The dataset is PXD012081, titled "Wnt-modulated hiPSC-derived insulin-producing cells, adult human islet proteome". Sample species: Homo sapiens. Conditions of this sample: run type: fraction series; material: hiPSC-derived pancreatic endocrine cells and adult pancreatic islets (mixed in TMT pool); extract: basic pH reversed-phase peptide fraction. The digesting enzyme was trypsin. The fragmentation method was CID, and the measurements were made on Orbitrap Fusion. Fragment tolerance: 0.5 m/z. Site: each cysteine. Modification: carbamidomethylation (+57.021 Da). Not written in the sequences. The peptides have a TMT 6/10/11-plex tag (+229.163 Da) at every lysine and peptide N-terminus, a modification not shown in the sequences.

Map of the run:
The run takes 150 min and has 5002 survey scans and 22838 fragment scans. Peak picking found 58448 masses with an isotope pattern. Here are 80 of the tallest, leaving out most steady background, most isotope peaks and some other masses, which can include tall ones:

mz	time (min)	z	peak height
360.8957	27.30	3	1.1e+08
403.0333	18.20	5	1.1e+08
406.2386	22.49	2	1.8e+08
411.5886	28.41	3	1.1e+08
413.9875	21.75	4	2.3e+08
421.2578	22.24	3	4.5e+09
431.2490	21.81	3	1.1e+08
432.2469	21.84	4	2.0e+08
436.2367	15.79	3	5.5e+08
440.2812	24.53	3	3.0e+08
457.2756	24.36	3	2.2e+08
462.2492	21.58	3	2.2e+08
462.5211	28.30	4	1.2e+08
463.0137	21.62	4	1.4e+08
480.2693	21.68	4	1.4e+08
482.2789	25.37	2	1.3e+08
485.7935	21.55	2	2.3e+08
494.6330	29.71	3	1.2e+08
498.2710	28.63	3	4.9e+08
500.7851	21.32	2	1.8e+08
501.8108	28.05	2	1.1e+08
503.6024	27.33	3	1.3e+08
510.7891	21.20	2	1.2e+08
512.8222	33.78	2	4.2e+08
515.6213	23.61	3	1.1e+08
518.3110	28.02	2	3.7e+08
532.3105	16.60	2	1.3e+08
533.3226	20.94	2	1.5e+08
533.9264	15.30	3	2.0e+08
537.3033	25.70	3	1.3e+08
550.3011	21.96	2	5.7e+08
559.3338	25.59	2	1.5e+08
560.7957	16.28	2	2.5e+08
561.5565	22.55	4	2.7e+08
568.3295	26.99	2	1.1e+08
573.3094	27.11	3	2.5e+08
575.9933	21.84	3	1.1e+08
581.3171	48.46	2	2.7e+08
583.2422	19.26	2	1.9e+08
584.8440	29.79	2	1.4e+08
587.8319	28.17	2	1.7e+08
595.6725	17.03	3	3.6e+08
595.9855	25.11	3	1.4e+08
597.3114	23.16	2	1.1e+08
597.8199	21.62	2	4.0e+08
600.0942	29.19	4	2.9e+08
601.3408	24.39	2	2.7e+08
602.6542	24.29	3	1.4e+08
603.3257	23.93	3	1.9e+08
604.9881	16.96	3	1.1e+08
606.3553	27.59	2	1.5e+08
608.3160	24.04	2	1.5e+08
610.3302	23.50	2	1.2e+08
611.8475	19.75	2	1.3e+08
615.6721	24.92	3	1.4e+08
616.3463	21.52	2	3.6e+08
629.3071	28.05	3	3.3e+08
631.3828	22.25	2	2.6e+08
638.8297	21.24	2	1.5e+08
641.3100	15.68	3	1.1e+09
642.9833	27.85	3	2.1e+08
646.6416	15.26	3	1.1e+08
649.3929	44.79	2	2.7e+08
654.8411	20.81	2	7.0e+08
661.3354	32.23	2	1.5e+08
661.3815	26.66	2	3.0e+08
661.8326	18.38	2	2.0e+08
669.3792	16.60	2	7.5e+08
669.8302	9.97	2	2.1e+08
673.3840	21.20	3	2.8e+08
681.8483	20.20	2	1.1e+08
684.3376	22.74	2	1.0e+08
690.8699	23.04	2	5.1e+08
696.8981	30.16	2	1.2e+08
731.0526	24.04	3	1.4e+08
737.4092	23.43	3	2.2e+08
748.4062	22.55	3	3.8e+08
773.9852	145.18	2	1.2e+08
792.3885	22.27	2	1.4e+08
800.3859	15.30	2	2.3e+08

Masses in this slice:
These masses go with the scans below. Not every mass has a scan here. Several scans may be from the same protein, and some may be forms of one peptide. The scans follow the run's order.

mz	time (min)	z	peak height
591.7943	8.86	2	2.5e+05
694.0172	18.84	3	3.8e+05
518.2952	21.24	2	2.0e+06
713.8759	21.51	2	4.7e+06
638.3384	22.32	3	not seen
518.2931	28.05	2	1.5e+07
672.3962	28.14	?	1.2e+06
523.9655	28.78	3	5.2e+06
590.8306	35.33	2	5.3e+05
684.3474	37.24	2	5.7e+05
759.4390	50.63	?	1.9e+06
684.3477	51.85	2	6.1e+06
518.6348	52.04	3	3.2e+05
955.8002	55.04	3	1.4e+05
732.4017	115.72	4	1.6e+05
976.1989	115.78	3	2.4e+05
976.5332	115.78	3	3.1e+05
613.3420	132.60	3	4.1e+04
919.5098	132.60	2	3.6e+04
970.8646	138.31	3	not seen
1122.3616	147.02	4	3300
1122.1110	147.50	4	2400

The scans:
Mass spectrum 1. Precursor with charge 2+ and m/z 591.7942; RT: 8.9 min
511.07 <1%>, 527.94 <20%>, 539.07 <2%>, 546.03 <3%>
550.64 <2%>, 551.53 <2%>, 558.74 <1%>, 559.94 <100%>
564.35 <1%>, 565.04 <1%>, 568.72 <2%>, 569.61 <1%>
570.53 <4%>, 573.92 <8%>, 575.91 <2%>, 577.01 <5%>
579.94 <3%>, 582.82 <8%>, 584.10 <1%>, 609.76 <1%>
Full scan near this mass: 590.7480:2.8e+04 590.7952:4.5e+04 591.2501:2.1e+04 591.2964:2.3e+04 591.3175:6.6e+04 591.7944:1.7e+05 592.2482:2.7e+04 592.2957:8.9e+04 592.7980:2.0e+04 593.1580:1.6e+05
Ions assigned: 582.82 (parent-H2O++)
Likeliest peptide: M[Oxidation]GPSM[Oxidation]GVSR
How sure: 60%
Next best: none found

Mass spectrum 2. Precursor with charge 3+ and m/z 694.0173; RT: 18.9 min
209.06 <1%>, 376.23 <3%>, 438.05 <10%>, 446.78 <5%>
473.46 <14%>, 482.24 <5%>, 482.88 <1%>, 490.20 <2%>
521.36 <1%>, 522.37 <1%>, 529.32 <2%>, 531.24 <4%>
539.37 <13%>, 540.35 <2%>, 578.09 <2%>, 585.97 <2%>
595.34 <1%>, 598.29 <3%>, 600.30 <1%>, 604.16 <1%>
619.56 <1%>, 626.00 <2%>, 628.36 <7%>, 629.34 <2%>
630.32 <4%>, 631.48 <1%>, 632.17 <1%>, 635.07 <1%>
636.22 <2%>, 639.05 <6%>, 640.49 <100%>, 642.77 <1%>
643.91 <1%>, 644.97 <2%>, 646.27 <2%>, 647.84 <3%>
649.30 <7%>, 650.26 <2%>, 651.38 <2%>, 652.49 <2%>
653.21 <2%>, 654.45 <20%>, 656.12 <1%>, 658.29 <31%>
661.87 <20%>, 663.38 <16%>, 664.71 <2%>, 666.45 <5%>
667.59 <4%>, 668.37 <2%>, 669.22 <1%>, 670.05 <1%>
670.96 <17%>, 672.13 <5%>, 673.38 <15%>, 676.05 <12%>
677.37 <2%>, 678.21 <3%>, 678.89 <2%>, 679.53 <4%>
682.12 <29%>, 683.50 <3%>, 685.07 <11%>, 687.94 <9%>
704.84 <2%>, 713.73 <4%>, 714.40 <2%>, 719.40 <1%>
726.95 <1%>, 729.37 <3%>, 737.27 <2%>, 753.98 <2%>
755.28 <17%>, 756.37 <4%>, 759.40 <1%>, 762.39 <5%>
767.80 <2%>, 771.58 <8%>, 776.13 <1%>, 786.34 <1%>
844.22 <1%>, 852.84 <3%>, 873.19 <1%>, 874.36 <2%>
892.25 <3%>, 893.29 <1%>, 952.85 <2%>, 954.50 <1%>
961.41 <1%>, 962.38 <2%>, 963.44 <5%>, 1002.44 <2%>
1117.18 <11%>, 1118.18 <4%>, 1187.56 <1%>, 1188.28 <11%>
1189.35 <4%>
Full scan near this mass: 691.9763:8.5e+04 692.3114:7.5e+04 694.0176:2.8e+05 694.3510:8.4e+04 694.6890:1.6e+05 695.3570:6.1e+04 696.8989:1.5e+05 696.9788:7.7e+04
Ions assigned: 376.23 (y1), 539.37 (y2), 755.28 (y4), 446.78 (y5++), 963.44 (y6), 482.24 (y6++), 647.84 (y9++), 676.05 (y10++), 628.36 (b4), 729.37 (b5), 1002.44 (b8), 1188.28 (b10), 663.38 (b11++), 713.73 (b12++), 771.58 (b13++), 852.84 (b14++), 874.36 (y5-H2O), 654.45 (y3 or b11-H2O++), 687.94 (parent-H2O+++), 540.35 (y2 13C), 629.34 (b4 13C), 756.37 (y4 13C), 1189.35 (b10 13C)
Likeliest peptide: NNAVTGSEDAHTDYK
How sure: 99%
Next best: none found

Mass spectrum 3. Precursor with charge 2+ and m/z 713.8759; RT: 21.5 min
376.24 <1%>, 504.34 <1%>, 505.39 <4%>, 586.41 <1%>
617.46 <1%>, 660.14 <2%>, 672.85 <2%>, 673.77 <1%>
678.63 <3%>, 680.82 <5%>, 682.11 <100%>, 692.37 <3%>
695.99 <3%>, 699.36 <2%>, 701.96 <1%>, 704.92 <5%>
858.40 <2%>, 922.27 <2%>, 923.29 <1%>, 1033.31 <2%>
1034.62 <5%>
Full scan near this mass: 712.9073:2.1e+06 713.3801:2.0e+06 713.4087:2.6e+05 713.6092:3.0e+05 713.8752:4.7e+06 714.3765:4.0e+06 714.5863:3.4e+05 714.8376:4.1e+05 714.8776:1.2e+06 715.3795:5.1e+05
Ions assigned: 376.24 (y1), 504.34 (y2), 505.39 (b2), 1034.62 (b7-NH3), 704.92 (parent-H2O++)
Likeliest peptide: CDM[Oxidation]SALQK
How sure: 90%
Next best: none found

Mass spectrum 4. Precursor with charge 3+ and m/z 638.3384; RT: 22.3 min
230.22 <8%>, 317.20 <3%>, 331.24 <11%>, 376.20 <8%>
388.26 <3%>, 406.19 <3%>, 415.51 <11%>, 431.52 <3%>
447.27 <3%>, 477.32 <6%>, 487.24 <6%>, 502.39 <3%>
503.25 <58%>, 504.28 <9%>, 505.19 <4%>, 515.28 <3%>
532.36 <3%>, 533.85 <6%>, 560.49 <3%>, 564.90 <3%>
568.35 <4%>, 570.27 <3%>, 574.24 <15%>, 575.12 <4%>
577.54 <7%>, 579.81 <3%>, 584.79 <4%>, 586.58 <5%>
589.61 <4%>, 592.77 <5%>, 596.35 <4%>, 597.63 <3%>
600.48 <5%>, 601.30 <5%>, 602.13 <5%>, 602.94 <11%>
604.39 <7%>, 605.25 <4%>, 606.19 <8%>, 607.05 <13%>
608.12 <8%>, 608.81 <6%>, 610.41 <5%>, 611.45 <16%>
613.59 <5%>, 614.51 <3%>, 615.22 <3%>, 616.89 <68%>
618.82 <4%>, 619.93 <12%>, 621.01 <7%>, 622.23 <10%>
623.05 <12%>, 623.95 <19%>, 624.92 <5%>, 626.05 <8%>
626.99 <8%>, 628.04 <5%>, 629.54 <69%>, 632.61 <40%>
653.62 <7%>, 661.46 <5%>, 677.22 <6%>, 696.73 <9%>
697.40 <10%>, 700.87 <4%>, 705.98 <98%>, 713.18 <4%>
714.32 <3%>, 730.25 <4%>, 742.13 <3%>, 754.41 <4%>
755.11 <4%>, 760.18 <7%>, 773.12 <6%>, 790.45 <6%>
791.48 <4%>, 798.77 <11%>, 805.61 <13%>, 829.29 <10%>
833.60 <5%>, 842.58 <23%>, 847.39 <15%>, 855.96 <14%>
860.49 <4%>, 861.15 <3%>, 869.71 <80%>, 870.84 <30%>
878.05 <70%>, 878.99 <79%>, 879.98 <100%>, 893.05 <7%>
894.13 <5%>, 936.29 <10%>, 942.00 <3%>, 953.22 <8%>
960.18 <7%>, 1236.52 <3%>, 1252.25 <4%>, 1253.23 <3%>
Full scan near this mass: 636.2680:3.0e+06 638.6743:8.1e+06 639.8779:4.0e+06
Ions assigned: 661.46 (y3), 331.24 (y3++), 790.45 (y4), 533.85 (y6++), 577.54 (y7++), 705.98 (y9++), 798.77 (y11++), 317.20 (b1), 388.26 (b2), 503.25 (b3), 847.39 (b6), 805.61 (b10++), 869.71 (b11++), 829.29 (b6-H2O), 632.61 (parent-H2O+++), 504.28 (b3 13C), 791.48 (y4 13C)
Likeliest peptide: SADEQSIYEKER
How sure: 99%
Next best: none found

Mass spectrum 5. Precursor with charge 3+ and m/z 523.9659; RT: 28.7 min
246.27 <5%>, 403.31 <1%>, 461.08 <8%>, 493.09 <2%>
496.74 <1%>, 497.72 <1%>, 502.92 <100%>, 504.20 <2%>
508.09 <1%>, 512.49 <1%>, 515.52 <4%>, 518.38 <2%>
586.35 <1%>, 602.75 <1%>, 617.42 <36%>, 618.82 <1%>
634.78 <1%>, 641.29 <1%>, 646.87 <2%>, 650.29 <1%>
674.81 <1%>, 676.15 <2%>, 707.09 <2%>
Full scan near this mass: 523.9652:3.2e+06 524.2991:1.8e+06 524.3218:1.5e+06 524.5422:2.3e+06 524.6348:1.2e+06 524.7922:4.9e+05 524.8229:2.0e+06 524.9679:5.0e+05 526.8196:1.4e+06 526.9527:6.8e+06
Ions assigned: 461.08 (b4++)
Likeliest peptide: KAFDM[Oxidation]ISQR
How sure: 80%
Next best: none found

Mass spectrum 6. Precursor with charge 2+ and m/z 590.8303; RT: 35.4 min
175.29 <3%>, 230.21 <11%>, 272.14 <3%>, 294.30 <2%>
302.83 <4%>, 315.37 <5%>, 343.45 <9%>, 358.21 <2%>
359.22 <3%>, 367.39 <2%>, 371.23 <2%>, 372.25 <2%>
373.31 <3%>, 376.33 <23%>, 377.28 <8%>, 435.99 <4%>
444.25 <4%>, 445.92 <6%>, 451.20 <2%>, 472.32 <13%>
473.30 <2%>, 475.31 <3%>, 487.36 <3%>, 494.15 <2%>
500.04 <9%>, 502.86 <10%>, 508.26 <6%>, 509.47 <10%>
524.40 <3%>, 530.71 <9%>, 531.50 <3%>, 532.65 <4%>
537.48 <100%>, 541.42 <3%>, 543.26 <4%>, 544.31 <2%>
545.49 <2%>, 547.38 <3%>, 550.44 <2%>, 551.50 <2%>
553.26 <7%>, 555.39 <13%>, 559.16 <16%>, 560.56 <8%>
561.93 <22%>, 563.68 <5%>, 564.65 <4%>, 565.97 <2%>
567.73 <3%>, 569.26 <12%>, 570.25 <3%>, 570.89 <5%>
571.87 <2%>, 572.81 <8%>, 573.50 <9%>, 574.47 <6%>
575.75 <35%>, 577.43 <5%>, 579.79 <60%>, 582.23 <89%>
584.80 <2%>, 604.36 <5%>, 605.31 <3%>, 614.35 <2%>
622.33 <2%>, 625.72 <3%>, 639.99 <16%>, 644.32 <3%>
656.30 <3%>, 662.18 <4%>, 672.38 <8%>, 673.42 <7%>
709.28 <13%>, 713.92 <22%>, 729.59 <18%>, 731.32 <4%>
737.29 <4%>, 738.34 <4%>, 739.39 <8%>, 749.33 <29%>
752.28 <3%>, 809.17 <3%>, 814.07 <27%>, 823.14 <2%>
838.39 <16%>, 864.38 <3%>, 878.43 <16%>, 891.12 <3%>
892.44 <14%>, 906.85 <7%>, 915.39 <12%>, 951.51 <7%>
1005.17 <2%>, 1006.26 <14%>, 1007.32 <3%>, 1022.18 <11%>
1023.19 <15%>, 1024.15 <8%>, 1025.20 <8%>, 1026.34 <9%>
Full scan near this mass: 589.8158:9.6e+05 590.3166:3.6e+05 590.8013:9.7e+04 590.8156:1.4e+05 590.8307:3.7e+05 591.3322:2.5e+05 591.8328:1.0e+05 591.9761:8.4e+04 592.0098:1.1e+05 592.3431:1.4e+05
Ions assigned: 622.33 (y5), 709.28 (y6), 838.39 (y7), 343.45 (b1), 472.32 (b2), 559.16 (b3), 672.38 (b4), 892.44 (b6), 444.25 (a2), 582.23 (parent-H2O++), 473.30 (b2 13C)
Likeliest peptide: IESLGYNR
How sure: 99%
Next best: none found

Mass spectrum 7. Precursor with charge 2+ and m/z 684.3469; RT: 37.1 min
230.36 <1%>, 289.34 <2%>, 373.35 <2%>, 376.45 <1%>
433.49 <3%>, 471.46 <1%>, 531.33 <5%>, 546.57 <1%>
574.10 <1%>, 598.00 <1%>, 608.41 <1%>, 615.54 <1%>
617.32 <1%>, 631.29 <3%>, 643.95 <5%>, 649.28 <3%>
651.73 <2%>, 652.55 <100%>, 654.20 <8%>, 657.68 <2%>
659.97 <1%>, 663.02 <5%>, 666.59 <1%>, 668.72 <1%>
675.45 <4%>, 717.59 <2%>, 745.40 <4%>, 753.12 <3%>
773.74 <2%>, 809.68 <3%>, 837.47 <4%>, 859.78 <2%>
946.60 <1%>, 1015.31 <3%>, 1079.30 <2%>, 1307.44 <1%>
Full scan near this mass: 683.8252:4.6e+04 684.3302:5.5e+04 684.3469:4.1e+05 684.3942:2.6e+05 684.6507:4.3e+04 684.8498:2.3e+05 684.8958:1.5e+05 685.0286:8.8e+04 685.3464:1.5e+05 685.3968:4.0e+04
Ions assigned: 289.34 (y2), 531.33 (y4), 837.47 (b5), 675.45 (parent-H2O++)
Likeliest peptide: LMM[Oxidation]SELENR
How sure: 50%
Next best: LM[Oxidation]MSELENR, probability 40%

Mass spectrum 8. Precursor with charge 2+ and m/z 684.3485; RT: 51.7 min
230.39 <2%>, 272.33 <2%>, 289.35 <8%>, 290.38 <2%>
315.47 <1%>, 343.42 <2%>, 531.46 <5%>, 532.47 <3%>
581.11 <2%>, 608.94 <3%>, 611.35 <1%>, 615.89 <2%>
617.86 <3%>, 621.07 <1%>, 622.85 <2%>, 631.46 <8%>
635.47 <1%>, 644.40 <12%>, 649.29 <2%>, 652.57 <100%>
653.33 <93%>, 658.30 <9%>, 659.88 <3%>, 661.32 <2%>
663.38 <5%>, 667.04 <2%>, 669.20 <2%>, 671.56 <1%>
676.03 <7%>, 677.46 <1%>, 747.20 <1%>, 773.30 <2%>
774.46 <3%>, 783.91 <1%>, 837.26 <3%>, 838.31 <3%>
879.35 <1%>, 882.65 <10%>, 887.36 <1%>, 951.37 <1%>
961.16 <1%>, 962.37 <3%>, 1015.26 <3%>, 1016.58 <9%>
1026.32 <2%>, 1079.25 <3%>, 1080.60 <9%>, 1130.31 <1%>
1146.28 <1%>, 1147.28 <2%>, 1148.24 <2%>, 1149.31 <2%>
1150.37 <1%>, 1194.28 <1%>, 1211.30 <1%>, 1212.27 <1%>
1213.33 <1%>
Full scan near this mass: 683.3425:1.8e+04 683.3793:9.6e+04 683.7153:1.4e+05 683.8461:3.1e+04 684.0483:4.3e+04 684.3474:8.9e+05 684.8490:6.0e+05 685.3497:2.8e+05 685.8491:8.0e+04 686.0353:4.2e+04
Ions assigned: 289.35 (y2), 531.46 (y4), 343.42 (b1), 837.26 (b5), 272.33 (y2-NH3)
Likeliest peptide: LMM[Oxidation]SELENR
How sure: 55%
Next best: LM[Oxidation]MSELENR, probability 35%

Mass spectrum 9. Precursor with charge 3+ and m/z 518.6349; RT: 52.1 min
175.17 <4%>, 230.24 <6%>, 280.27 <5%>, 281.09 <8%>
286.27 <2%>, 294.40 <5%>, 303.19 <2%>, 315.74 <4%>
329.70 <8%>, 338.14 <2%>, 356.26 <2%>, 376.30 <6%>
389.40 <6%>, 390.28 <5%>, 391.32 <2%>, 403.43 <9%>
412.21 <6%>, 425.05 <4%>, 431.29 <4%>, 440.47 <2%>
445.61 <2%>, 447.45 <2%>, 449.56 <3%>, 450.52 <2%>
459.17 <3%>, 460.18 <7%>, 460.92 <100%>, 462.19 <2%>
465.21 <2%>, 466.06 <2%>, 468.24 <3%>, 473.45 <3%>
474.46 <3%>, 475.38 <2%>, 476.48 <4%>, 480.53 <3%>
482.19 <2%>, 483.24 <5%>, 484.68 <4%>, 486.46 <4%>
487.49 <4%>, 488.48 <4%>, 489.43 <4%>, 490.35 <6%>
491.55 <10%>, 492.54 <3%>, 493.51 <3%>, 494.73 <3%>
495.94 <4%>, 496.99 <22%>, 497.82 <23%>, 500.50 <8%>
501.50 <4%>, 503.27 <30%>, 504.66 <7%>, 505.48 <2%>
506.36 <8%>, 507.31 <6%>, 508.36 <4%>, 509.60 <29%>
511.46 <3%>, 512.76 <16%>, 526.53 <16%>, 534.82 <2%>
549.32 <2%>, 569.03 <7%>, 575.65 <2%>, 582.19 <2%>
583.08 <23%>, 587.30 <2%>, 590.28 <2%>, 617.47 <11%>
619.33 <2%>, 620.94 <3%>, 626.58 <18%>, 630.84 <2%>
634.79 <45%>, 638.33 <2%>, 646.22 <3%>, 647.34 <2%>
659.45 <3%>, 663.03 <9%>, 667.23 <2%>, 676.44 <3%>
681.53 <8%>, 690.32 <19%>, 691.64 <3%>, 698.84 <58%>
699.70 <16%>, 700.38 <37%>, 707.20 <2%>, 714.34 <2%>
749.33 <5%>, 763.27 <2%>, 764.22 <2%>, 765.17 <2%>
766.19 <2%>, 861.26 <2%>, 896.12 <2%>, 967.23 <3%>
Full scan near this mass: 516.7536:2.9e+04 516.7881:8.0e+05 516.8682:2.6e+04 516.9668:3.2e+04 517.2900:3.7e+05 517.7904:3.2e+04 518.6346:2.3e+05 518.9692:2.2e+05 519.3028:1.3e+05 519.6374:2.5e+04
Ions assigned: 175.17 (y1), 503.27 (y4), 749.33 (y6), 329.70 (b2++), 403.43 (b3++), 460.92 (b4++), 526.53 (b5++), 583.08 (b6++), 626.58 (b7++), 690.32 (b8++), 617.47 (b7-H2O++), 512.76 (parent-H2O+++)
Likeliest peptide: KAFDMISQR
How sure: 99%
Next best: none found

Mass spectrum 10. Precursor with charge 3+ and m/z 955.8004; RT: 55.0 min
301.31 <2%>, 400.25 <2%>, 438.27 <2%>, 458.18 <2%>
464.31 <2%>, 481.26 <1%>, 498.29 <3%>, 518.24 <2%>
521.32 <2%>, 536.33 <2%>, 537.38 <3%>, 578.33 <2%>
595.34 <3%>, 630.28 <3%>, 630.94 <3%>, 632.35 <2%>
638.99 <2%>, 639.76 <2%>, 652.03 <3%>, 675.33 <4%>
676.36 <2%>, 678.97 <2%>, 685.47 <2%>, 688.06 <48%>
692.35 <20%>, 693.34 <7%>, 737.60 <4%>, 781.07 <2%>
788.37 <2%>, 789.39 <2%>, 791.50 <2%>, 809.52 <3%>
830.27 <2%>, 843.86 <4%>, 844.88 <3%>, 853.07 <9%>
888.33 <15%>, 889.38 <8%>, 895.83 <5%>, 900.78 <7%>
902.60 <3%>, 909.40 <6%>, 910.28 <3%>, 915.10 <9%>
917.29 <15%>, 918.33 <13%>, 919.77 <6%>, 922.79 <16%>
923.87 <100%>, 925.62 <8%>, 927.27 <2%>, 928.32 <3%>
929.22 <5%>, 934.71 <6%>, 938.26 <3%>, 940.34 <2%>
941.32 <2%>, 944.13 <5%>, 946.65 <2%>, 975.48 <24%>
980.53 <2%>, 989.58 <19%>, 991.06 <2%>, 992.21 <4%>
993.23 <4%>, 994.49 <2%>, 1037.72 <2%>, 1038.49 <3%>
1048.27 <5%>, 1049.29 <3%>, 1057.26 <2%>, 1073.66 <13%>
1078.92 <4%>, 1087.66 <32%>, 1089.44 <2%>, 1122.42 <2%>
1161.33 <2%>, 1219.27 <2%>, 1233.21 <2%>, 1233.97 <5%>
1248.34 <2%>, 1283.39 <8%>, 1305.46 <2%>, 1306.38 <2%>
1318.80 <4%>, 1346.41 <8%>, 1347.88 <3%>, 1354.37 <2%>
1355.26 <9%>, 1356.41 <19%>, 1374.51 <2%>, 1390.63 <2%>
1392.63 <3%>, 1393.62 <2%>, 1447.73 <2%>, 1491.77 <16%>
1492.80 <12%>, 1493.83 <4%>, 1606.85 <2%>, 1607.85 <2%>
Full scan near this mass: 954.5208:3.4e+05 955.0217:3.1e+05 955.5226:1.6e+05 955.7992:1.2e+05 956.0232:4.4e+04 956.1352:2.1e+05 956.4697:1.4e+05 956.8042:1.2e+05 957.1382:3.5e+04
Ions assigned: 498.29 (y4), 595.34 (y5), 692.35 (y6), 791.50 (y7), 888.33 (y8), 1392.63 (y13), 1491.77 (y14), 975.48 (y18++), 1089.44 (y20++), 301.31 (b1), 400.25 (b2), 917.29 (b6), 1073.66 (b7), 537.38 (b7++), 630.28 (b9++), 1374.51 (b10), 781.07 (b12++), 809.52 (b13++), 853.07 (b14++), 909.40 (b15++), 989.58 (b16++), 1087.66 (b18++), 1346.41 (b23++), 675.33 (y6-NH3), 1356.41 (b10-H2O), 676.36 (y6-NH3 13C), 693.34 (y6 13C), 889.38 (y8 13C), 1393.62 (y13 13C), 1492.80 (y14 13C)
Likeliest peptide: AVCQNDRGEDVSGSLCPVPPPPER
How sure: 99%
Next best: none found

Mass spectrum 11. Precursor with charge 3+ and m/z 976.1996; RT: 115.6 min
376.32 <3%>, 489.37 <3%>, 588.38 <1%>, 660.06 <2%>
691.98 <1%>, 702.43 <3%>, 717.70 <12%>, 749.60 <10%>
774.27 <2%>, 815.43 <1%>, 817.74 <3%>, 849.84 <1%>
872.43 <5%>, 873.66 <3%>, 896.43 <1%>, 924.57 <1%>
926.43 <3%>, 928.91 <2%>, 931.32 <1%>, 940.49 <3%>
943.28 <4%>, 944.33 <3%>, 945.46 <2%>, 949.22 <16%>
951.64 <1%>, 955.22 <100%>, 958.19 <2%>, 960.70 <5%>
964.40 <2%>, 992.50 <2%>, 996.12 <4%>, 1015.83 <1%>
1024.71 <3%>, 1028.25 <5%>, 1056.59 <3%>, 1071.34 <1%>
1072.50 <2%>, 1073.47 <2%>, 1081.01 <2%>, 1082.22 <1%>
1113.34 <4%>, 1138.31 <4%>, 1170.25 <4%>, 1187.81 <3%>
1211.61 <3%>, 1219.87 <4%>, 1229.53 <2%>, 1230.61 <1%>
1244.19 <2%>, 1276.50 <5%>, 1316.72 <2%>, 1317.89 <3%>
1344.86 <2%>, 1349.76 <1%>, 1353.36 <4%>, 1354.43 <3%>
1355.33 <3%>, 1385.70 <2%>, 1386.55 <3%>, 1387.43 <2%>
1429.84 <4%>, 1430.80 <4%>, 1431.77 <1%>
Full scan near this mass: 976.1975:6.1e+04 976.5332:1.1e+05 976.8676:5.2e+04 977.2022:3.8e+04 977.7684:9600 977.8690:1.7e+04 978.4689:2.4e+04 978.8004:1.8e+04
Ions assigned: 376.32 (y1), 489.37 (y2), 702.43 (y4), 872.43 (y6), 1316.72 (y11), 1429.84 (y12), 749.60 (b8++), 1056.59 (b15++), 1170.25 (b17++), 1430.80 (y12 13C)
Likeliest peptide: M[Oxidation]EFENKEDLSGTQAGLNVIK
How sure: 99%
Next best: none found

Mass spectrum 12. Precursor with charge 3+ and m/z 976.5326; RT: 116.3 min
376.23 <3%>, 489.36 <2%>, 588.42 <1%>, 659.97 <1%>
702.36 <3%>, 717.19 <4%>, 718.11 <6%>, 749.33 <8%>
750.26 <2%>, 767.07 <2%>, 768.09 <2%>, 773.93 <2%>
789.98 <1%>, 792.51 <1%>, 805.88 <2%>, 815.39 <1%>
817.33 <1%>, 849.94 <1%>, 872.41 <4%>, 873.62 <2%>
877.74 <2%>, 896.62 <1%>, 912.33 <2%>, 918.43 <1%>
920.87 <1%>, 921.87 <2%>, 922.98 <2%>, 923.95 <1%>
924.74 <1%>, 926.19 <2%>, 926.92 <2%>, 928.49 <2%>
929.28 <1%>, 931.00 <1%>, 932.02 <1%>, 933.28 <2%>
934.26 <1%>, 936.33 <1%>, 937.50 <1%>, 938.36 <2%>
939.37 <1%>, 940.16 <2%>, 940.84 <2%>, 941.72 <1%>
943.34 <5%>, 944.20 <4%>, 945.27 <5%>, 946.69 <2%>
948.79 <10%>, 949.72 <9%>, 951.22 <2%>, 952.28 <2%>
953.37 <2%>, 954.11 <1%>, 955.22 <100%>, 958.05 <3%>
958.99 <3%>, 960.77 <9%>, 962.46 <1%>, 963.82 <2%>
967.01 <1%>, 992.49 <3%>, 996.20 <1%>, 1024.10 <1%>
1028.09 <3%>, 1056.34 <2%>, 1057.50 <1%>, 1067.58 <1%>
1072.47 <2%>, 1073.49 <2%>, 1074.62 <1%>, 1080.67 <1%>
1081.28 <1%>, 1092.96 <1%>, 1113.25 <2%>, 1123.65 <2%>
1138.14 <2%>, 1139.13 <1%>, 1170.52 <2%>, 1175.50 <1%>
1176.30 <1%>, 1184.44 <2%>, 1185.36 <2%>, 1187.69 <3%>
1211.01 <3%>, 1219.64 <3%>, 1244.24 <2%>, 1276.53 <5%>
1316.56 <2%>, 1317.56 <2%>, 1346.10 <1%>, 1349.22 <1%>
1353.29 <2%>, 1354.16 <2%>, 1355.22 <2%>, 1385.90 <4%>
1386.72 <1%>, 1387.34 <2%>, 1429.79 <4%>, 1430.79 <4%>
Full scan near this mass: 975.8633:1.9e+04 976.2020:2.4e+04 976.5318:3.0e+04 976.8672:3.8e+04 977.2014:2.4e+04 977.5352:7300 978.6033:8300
Ions assigned: 376.23 (y1), 489.36 (y2), 702.36 (y4), 872.41 (y6), 1429.79 (y12), 749.33 (b8++), 928.49 (b12++), 992.49 (b13++), 1028.09 (b14++), 1219.64 (b18++), 1430.79 (y12 13C)
Likeliest peptide: M[Oxidation]EFENKEDLSGTQAGLNVIK with an M+1 precursor
How sure: 99%
Next best: none found

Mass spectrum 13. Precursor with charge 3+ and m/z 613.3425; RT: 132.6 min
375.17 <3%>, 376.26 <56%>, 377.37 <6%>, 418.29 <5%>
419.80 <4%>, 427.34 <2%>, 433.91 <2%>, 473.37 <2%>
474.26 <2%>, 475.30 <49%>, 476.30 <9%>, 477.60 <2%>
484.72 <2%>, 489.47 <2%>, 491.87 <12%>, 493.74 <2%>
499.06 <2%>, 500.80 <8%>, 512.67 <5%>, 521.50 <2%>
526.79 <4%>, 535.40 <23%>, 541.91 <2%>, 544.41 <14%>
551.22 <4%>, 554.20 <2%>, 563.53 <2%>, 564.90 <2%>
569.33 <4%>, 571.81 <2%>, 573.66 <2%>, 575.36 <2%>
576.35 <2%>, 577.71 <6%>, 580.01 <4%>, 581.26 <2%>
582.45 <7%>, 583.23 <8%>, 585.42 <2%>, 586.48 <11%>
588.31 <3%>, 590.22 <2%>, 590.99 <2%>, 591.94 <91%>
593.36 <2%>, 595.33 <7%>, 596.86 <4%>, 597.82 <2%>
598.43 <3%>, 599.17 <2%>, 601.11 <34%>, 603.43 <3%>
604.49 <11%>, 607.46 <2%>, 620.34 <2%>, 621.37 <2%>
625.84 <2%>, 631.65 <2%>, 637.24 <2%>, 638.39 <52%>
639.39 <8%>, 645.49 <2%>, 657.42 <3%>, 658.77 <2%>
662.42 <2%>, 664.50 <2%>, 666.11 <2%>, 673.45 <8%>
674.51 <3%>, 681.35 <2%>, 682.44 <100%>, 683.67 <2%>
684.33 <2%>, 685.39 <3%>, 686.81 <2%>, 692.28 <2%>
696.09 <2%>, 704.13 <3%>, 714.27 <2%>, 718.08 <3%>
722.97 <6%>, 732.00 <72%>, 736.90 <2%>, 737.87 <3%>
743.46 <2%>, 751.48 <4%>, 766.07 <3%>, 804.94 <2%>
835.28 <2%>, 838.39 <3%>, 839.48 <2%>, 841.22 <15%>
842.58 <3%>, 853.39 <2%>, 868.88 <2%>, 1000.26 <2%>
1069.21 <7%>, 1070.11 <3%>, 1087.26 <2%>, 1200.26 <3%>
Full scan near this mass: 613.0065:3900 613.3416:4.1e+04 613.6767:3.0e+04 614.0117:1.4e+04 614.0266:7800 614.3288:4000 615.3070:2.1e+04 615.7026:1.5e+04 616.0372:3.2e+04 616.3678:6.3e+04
Ions assigned: 475.30 (y2), 751.48 (y4), 838.39 (y5), 551.22 (b3), 853.39 (b6), 544.41 (b8++), 682.44 (b10++), 732.00 (b11++), 491.87 (b7-H2O++), 535.40 (b8-H2O++), 376.26 (y1 or a2), 591.94 (b9-H2O++ or y8-H2O++), 601.11 (y8++ or b9++), 638.39 (y3 or b4), 476.30 (y2 13C), 839.48 (y5 13C)
Likeliest peptide: SSFSQSFSLYVK
How sure: 99%
Next best: none found

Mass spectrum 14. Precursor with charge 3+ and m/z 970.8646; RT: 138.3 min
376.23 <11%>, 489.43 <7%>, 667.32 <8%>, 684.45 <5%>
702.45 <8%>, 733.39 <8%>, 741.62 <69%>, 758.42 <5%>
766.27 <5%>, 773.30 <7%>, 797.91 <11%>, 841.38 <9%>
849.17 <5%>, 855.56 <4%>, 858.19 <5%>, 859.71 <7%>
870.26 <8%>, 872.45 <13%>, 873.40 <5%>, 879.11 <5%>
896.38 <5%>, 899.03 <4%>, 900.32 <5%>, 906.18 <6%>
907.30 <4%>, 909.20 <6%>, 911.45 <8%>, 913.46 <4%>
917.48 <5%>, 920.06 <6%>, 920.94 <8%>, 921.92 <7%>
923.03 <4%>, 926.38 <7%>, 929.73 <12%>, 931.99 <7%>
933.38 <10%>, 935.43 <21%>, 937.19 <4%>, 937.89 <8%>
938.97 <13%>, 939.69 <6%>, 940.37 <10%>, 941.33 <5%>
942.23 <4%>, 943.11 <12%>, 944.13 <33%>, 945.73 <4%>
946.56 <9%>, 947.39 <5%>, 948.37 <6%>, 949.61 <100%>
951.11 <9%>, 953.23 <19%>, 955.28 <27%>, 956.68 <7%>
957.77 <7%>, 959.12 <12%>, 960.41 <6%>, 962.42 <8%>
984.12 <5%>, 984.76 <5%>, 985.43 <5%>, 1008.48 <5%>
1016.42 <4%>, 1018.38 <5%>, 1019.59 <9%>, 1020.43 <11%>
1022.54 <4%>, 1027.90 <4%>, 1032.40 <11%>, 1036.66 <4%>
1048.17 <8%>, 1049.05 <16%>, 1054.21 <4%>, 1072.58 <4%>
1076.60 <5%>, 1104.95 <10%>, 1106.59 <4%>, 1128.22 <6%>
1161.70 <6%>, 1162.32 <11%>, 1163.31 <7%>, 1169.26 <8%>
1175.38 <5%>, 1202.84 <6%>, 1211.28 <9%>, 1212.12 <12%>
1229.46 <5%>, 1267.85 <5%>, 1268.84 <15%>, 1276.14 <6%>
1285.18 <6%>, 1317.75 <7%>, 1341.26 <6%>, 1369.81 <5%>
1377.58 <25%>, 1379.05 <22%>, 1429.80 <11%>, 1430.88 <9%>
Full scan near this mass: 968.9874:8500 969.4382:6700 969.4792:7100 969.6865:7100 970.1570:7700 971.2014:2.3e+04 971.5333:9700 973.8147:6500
Relative to scan 11, this peptide measures about 16.01 Da lighter. Recurring here: scan 11's y1, y2, y4, y6 and y12. Shifted by that mass, divided by the ion's charge: that scan's b8++ to 741.62, b17++ to 1162.32.
Ions assigned: 376.23 (y1), 489.43 (y2), 702.45 (y4), 872.45 (y6), 1429.80 (y12), 1211.28 (y18++), 766.27 (b4), 741.62 (b8++), 797.91 (b9++), 841.38 (b10++), 870.26 (b11++), 920.94 (b12++), 1020.43 (b14++), 1104.95 (b16++), 1162.32 (b17++), 911.45 (b12-H2O++), 873.40 (y6 13C), 1430.88 (y12 13C)
Likeliest peptide: MEFENKEDLSGTQAGLNVIK
How sure: 99%
Next best: none found

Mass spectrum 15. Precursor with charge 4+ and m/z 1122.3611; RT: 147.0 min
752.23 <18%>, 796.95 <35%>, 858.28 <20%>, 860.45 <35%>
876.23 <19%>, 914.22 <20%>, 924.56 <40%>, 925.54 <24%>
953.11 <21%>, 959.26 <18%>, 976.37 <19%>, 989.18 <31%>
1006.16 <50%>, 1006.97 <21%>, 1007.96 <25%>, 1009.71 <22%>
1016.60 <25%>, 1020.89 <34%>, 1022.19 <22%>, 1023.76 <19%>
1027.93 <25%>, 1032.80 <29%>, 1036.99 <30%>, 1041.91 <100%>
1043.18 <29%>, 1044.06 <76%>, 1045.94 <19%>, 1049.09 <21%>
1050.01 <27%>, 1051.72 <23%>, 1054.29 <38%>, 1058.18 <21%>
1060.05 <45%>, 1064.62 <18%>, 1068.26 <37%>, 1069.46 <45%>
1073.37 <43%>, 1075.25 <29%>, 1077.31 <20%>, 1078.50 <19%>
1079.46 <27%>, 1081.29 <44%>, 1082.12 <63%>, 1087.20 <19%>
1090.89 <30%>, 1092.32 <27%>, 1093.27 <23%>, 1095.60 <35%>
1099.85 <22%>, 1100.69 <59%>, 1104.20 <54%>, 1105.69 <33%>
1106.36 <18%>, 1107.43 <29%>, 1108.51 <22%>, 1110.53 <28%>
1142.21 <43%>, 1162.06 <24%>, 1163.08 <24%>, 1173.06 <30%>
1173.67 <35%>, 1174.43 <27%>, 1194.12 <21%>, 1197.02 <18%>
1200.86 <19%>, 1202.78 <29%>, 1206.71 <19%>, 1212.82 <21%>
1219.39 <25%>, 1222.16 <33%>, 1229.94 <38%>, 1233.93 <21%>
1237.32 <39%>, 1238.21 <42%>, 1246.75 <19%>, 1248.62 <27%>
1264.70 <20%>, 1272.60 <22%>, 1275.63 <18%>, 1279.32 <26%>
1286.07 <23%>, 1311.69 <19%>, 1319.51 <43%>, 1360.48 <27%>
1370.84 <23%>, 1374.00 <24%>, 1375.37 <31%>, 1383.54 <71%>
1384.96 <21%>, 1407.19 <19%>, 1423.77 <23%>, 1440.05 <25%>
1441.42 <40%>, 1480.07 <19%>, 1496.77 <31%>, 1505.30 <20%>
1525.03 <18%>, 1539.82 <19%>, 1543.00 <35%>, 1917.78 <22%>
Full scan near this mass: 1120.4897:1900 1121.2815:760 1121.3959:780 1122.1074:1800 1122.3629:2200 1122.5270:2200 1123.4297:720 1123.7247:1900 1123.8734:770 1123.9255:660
Ions assigned: 1383.54 (y21++), 1440.05 (y22++), 1539.82 (y24++), 1069.46 (y25+++), 1173.67 (y28+++), 860.45 (b13++), 1006.16 (b15++), 1105.69 (b17++), 1162.06 (b18++), 1543.00 (b25++), 1319.51 (y20++ or b21++)
Likeliest peptide: VHEEEIAELQAQIQYAQISVEMDVTKPDLSAALK with an M+2 precursor
How sure: 55%
Next best: none found

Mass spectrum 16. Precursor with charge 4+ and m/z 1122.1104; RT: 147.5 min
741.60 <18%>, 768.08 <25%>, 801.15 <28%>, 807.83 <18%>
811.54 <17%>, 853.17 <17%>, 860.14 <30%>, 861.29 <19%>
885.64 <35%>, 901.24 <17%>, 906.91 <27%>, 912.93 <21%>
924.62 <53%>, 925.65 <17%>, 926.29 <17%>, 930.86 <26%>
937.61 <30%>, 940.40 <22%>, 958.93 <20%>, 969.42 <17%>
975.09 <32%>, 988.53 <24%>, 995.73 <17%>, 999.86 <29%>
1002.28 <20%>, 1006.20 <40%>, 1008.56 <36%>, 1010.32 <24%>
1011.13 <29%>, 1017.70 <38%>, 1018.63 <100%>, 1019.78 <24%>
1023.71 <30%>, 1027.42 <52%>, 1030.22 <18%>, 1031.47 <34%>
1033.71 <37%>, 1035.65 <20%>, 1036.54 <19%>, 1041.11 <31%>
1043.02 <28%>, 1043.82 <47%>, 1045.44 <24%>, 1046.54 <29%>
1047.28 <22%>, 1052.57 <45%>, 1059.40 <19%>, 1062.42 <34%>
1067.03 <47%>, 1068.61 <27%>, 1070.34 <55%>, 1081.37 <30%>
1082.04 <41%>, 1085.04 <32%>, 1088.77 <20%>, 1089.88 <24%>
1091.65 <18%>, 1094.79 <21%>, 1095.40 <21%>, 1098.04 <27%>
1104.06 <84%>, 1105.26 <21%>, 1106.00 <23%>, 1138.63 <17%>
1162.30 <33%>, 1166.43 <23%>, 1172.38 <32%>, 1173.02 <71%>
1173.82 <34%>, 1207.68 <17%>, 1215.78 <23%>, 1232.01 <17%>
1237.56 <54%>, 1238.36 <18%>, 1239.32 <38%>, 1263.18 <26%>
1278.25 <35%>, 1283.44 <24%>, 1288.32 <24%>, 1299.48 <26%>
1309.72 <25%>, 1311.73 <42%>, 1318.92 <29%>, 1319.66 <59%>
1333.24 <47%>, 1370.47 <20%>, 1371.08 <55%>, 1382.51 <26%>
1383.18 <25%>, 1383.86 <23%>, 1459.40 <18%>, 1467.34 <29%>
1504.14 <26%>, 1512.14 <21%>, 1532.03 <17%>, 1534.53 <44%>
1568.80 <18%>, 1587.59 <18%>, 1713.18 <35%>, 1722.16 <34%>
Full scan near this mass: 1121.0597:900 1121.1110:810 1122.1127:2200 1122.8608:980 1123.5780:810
Ions assigned: none made
Likeliest peptide: unknown

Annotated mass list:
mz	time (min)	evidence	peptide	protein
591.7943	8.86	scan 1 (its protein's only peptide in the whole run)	M[Oxidation]GPSM[Oxidation]GVSR (uncertain)	SZT2, if the peptide is right (rests on one peptide)
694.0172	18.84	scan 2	NNAVTGSEDAHTDYK	ALG13
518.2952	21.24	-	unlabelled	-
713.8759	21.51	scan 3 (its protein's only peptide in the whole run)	CDM[Oxidation]SALQK	SMARCA2 (rests on one peptide)
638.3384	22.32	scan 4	SADEQSIYEKER	SMARCAD1
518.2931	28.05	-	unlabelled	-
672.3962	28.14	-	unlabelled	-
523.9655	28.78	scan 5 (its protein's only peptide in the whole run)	KAFDM[Oxidation]ISQR (uncertain)	GIPC1, if the peptide is right (rests on one peptide)
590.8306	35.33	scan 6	IESLGYNR	ALG13
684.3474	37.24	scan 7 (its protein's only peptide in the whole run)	LMM[Oxidation]SELENR (site uncertain)	AK4 (rests on one peptide)
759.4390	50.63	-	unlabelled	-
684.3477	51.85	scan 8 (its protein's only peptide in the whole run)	LMM[Oxidation]SELENR (site uncertain)	AK4 (rests on one peptide)
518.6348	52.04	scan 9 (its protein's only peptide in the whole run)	KAFDMISQR	GIPC1 (rests on one peptide)
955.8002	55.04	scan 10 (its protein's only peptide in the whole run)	AVCQNDRGEDVSGSLCPVPPPPER	THSD7B (rests on one peptide)
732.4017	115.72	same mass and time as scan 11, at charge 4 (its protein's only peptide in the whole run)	M[Oxidation]EFENKEDLSGTQAGLNVIK	CFAP298 (rests on one peptide)
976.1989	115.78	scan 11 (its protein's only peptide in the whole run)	M[Oxidation]EFENKEDLSGTQAGLNVIK	CFAP298 (rests on one peptide)
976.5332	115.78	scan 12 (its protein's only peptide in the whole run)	M[Oxidation]EFENKEDLSGTQAGLNVIK with an M+1 precursor	CFAP298 (rests on one peptide)
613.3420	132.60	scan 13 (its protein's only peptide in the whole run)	SSFSQSFSLYVK	ATE1 (rests on one peptide)
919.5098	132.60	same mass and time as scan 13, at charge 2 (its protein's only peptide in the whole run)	SSFSQSFSLYVK	ATE1 (rests on one peptide)
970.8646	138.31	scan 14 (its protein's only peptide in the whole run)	MEFENKEDLSGTQAGLNVIK	CFAP298 (rests on one peptide)
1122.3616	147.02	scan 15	VHEEEIAELQAQIQYAQISVEMDVTKPDLSAALK with an M+2 precursor (uncertain)	NEFL, if the peptide is right
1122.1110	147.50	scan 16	unlabelled	-

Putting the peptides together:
- Scans 2 and 6: 2 peptides of UDP-N-acetylglucosamine transferase subunit ALG13 (ALG13, Q9NP73). These scans cover residues 29-36 and 397-411 of its 1137 residues.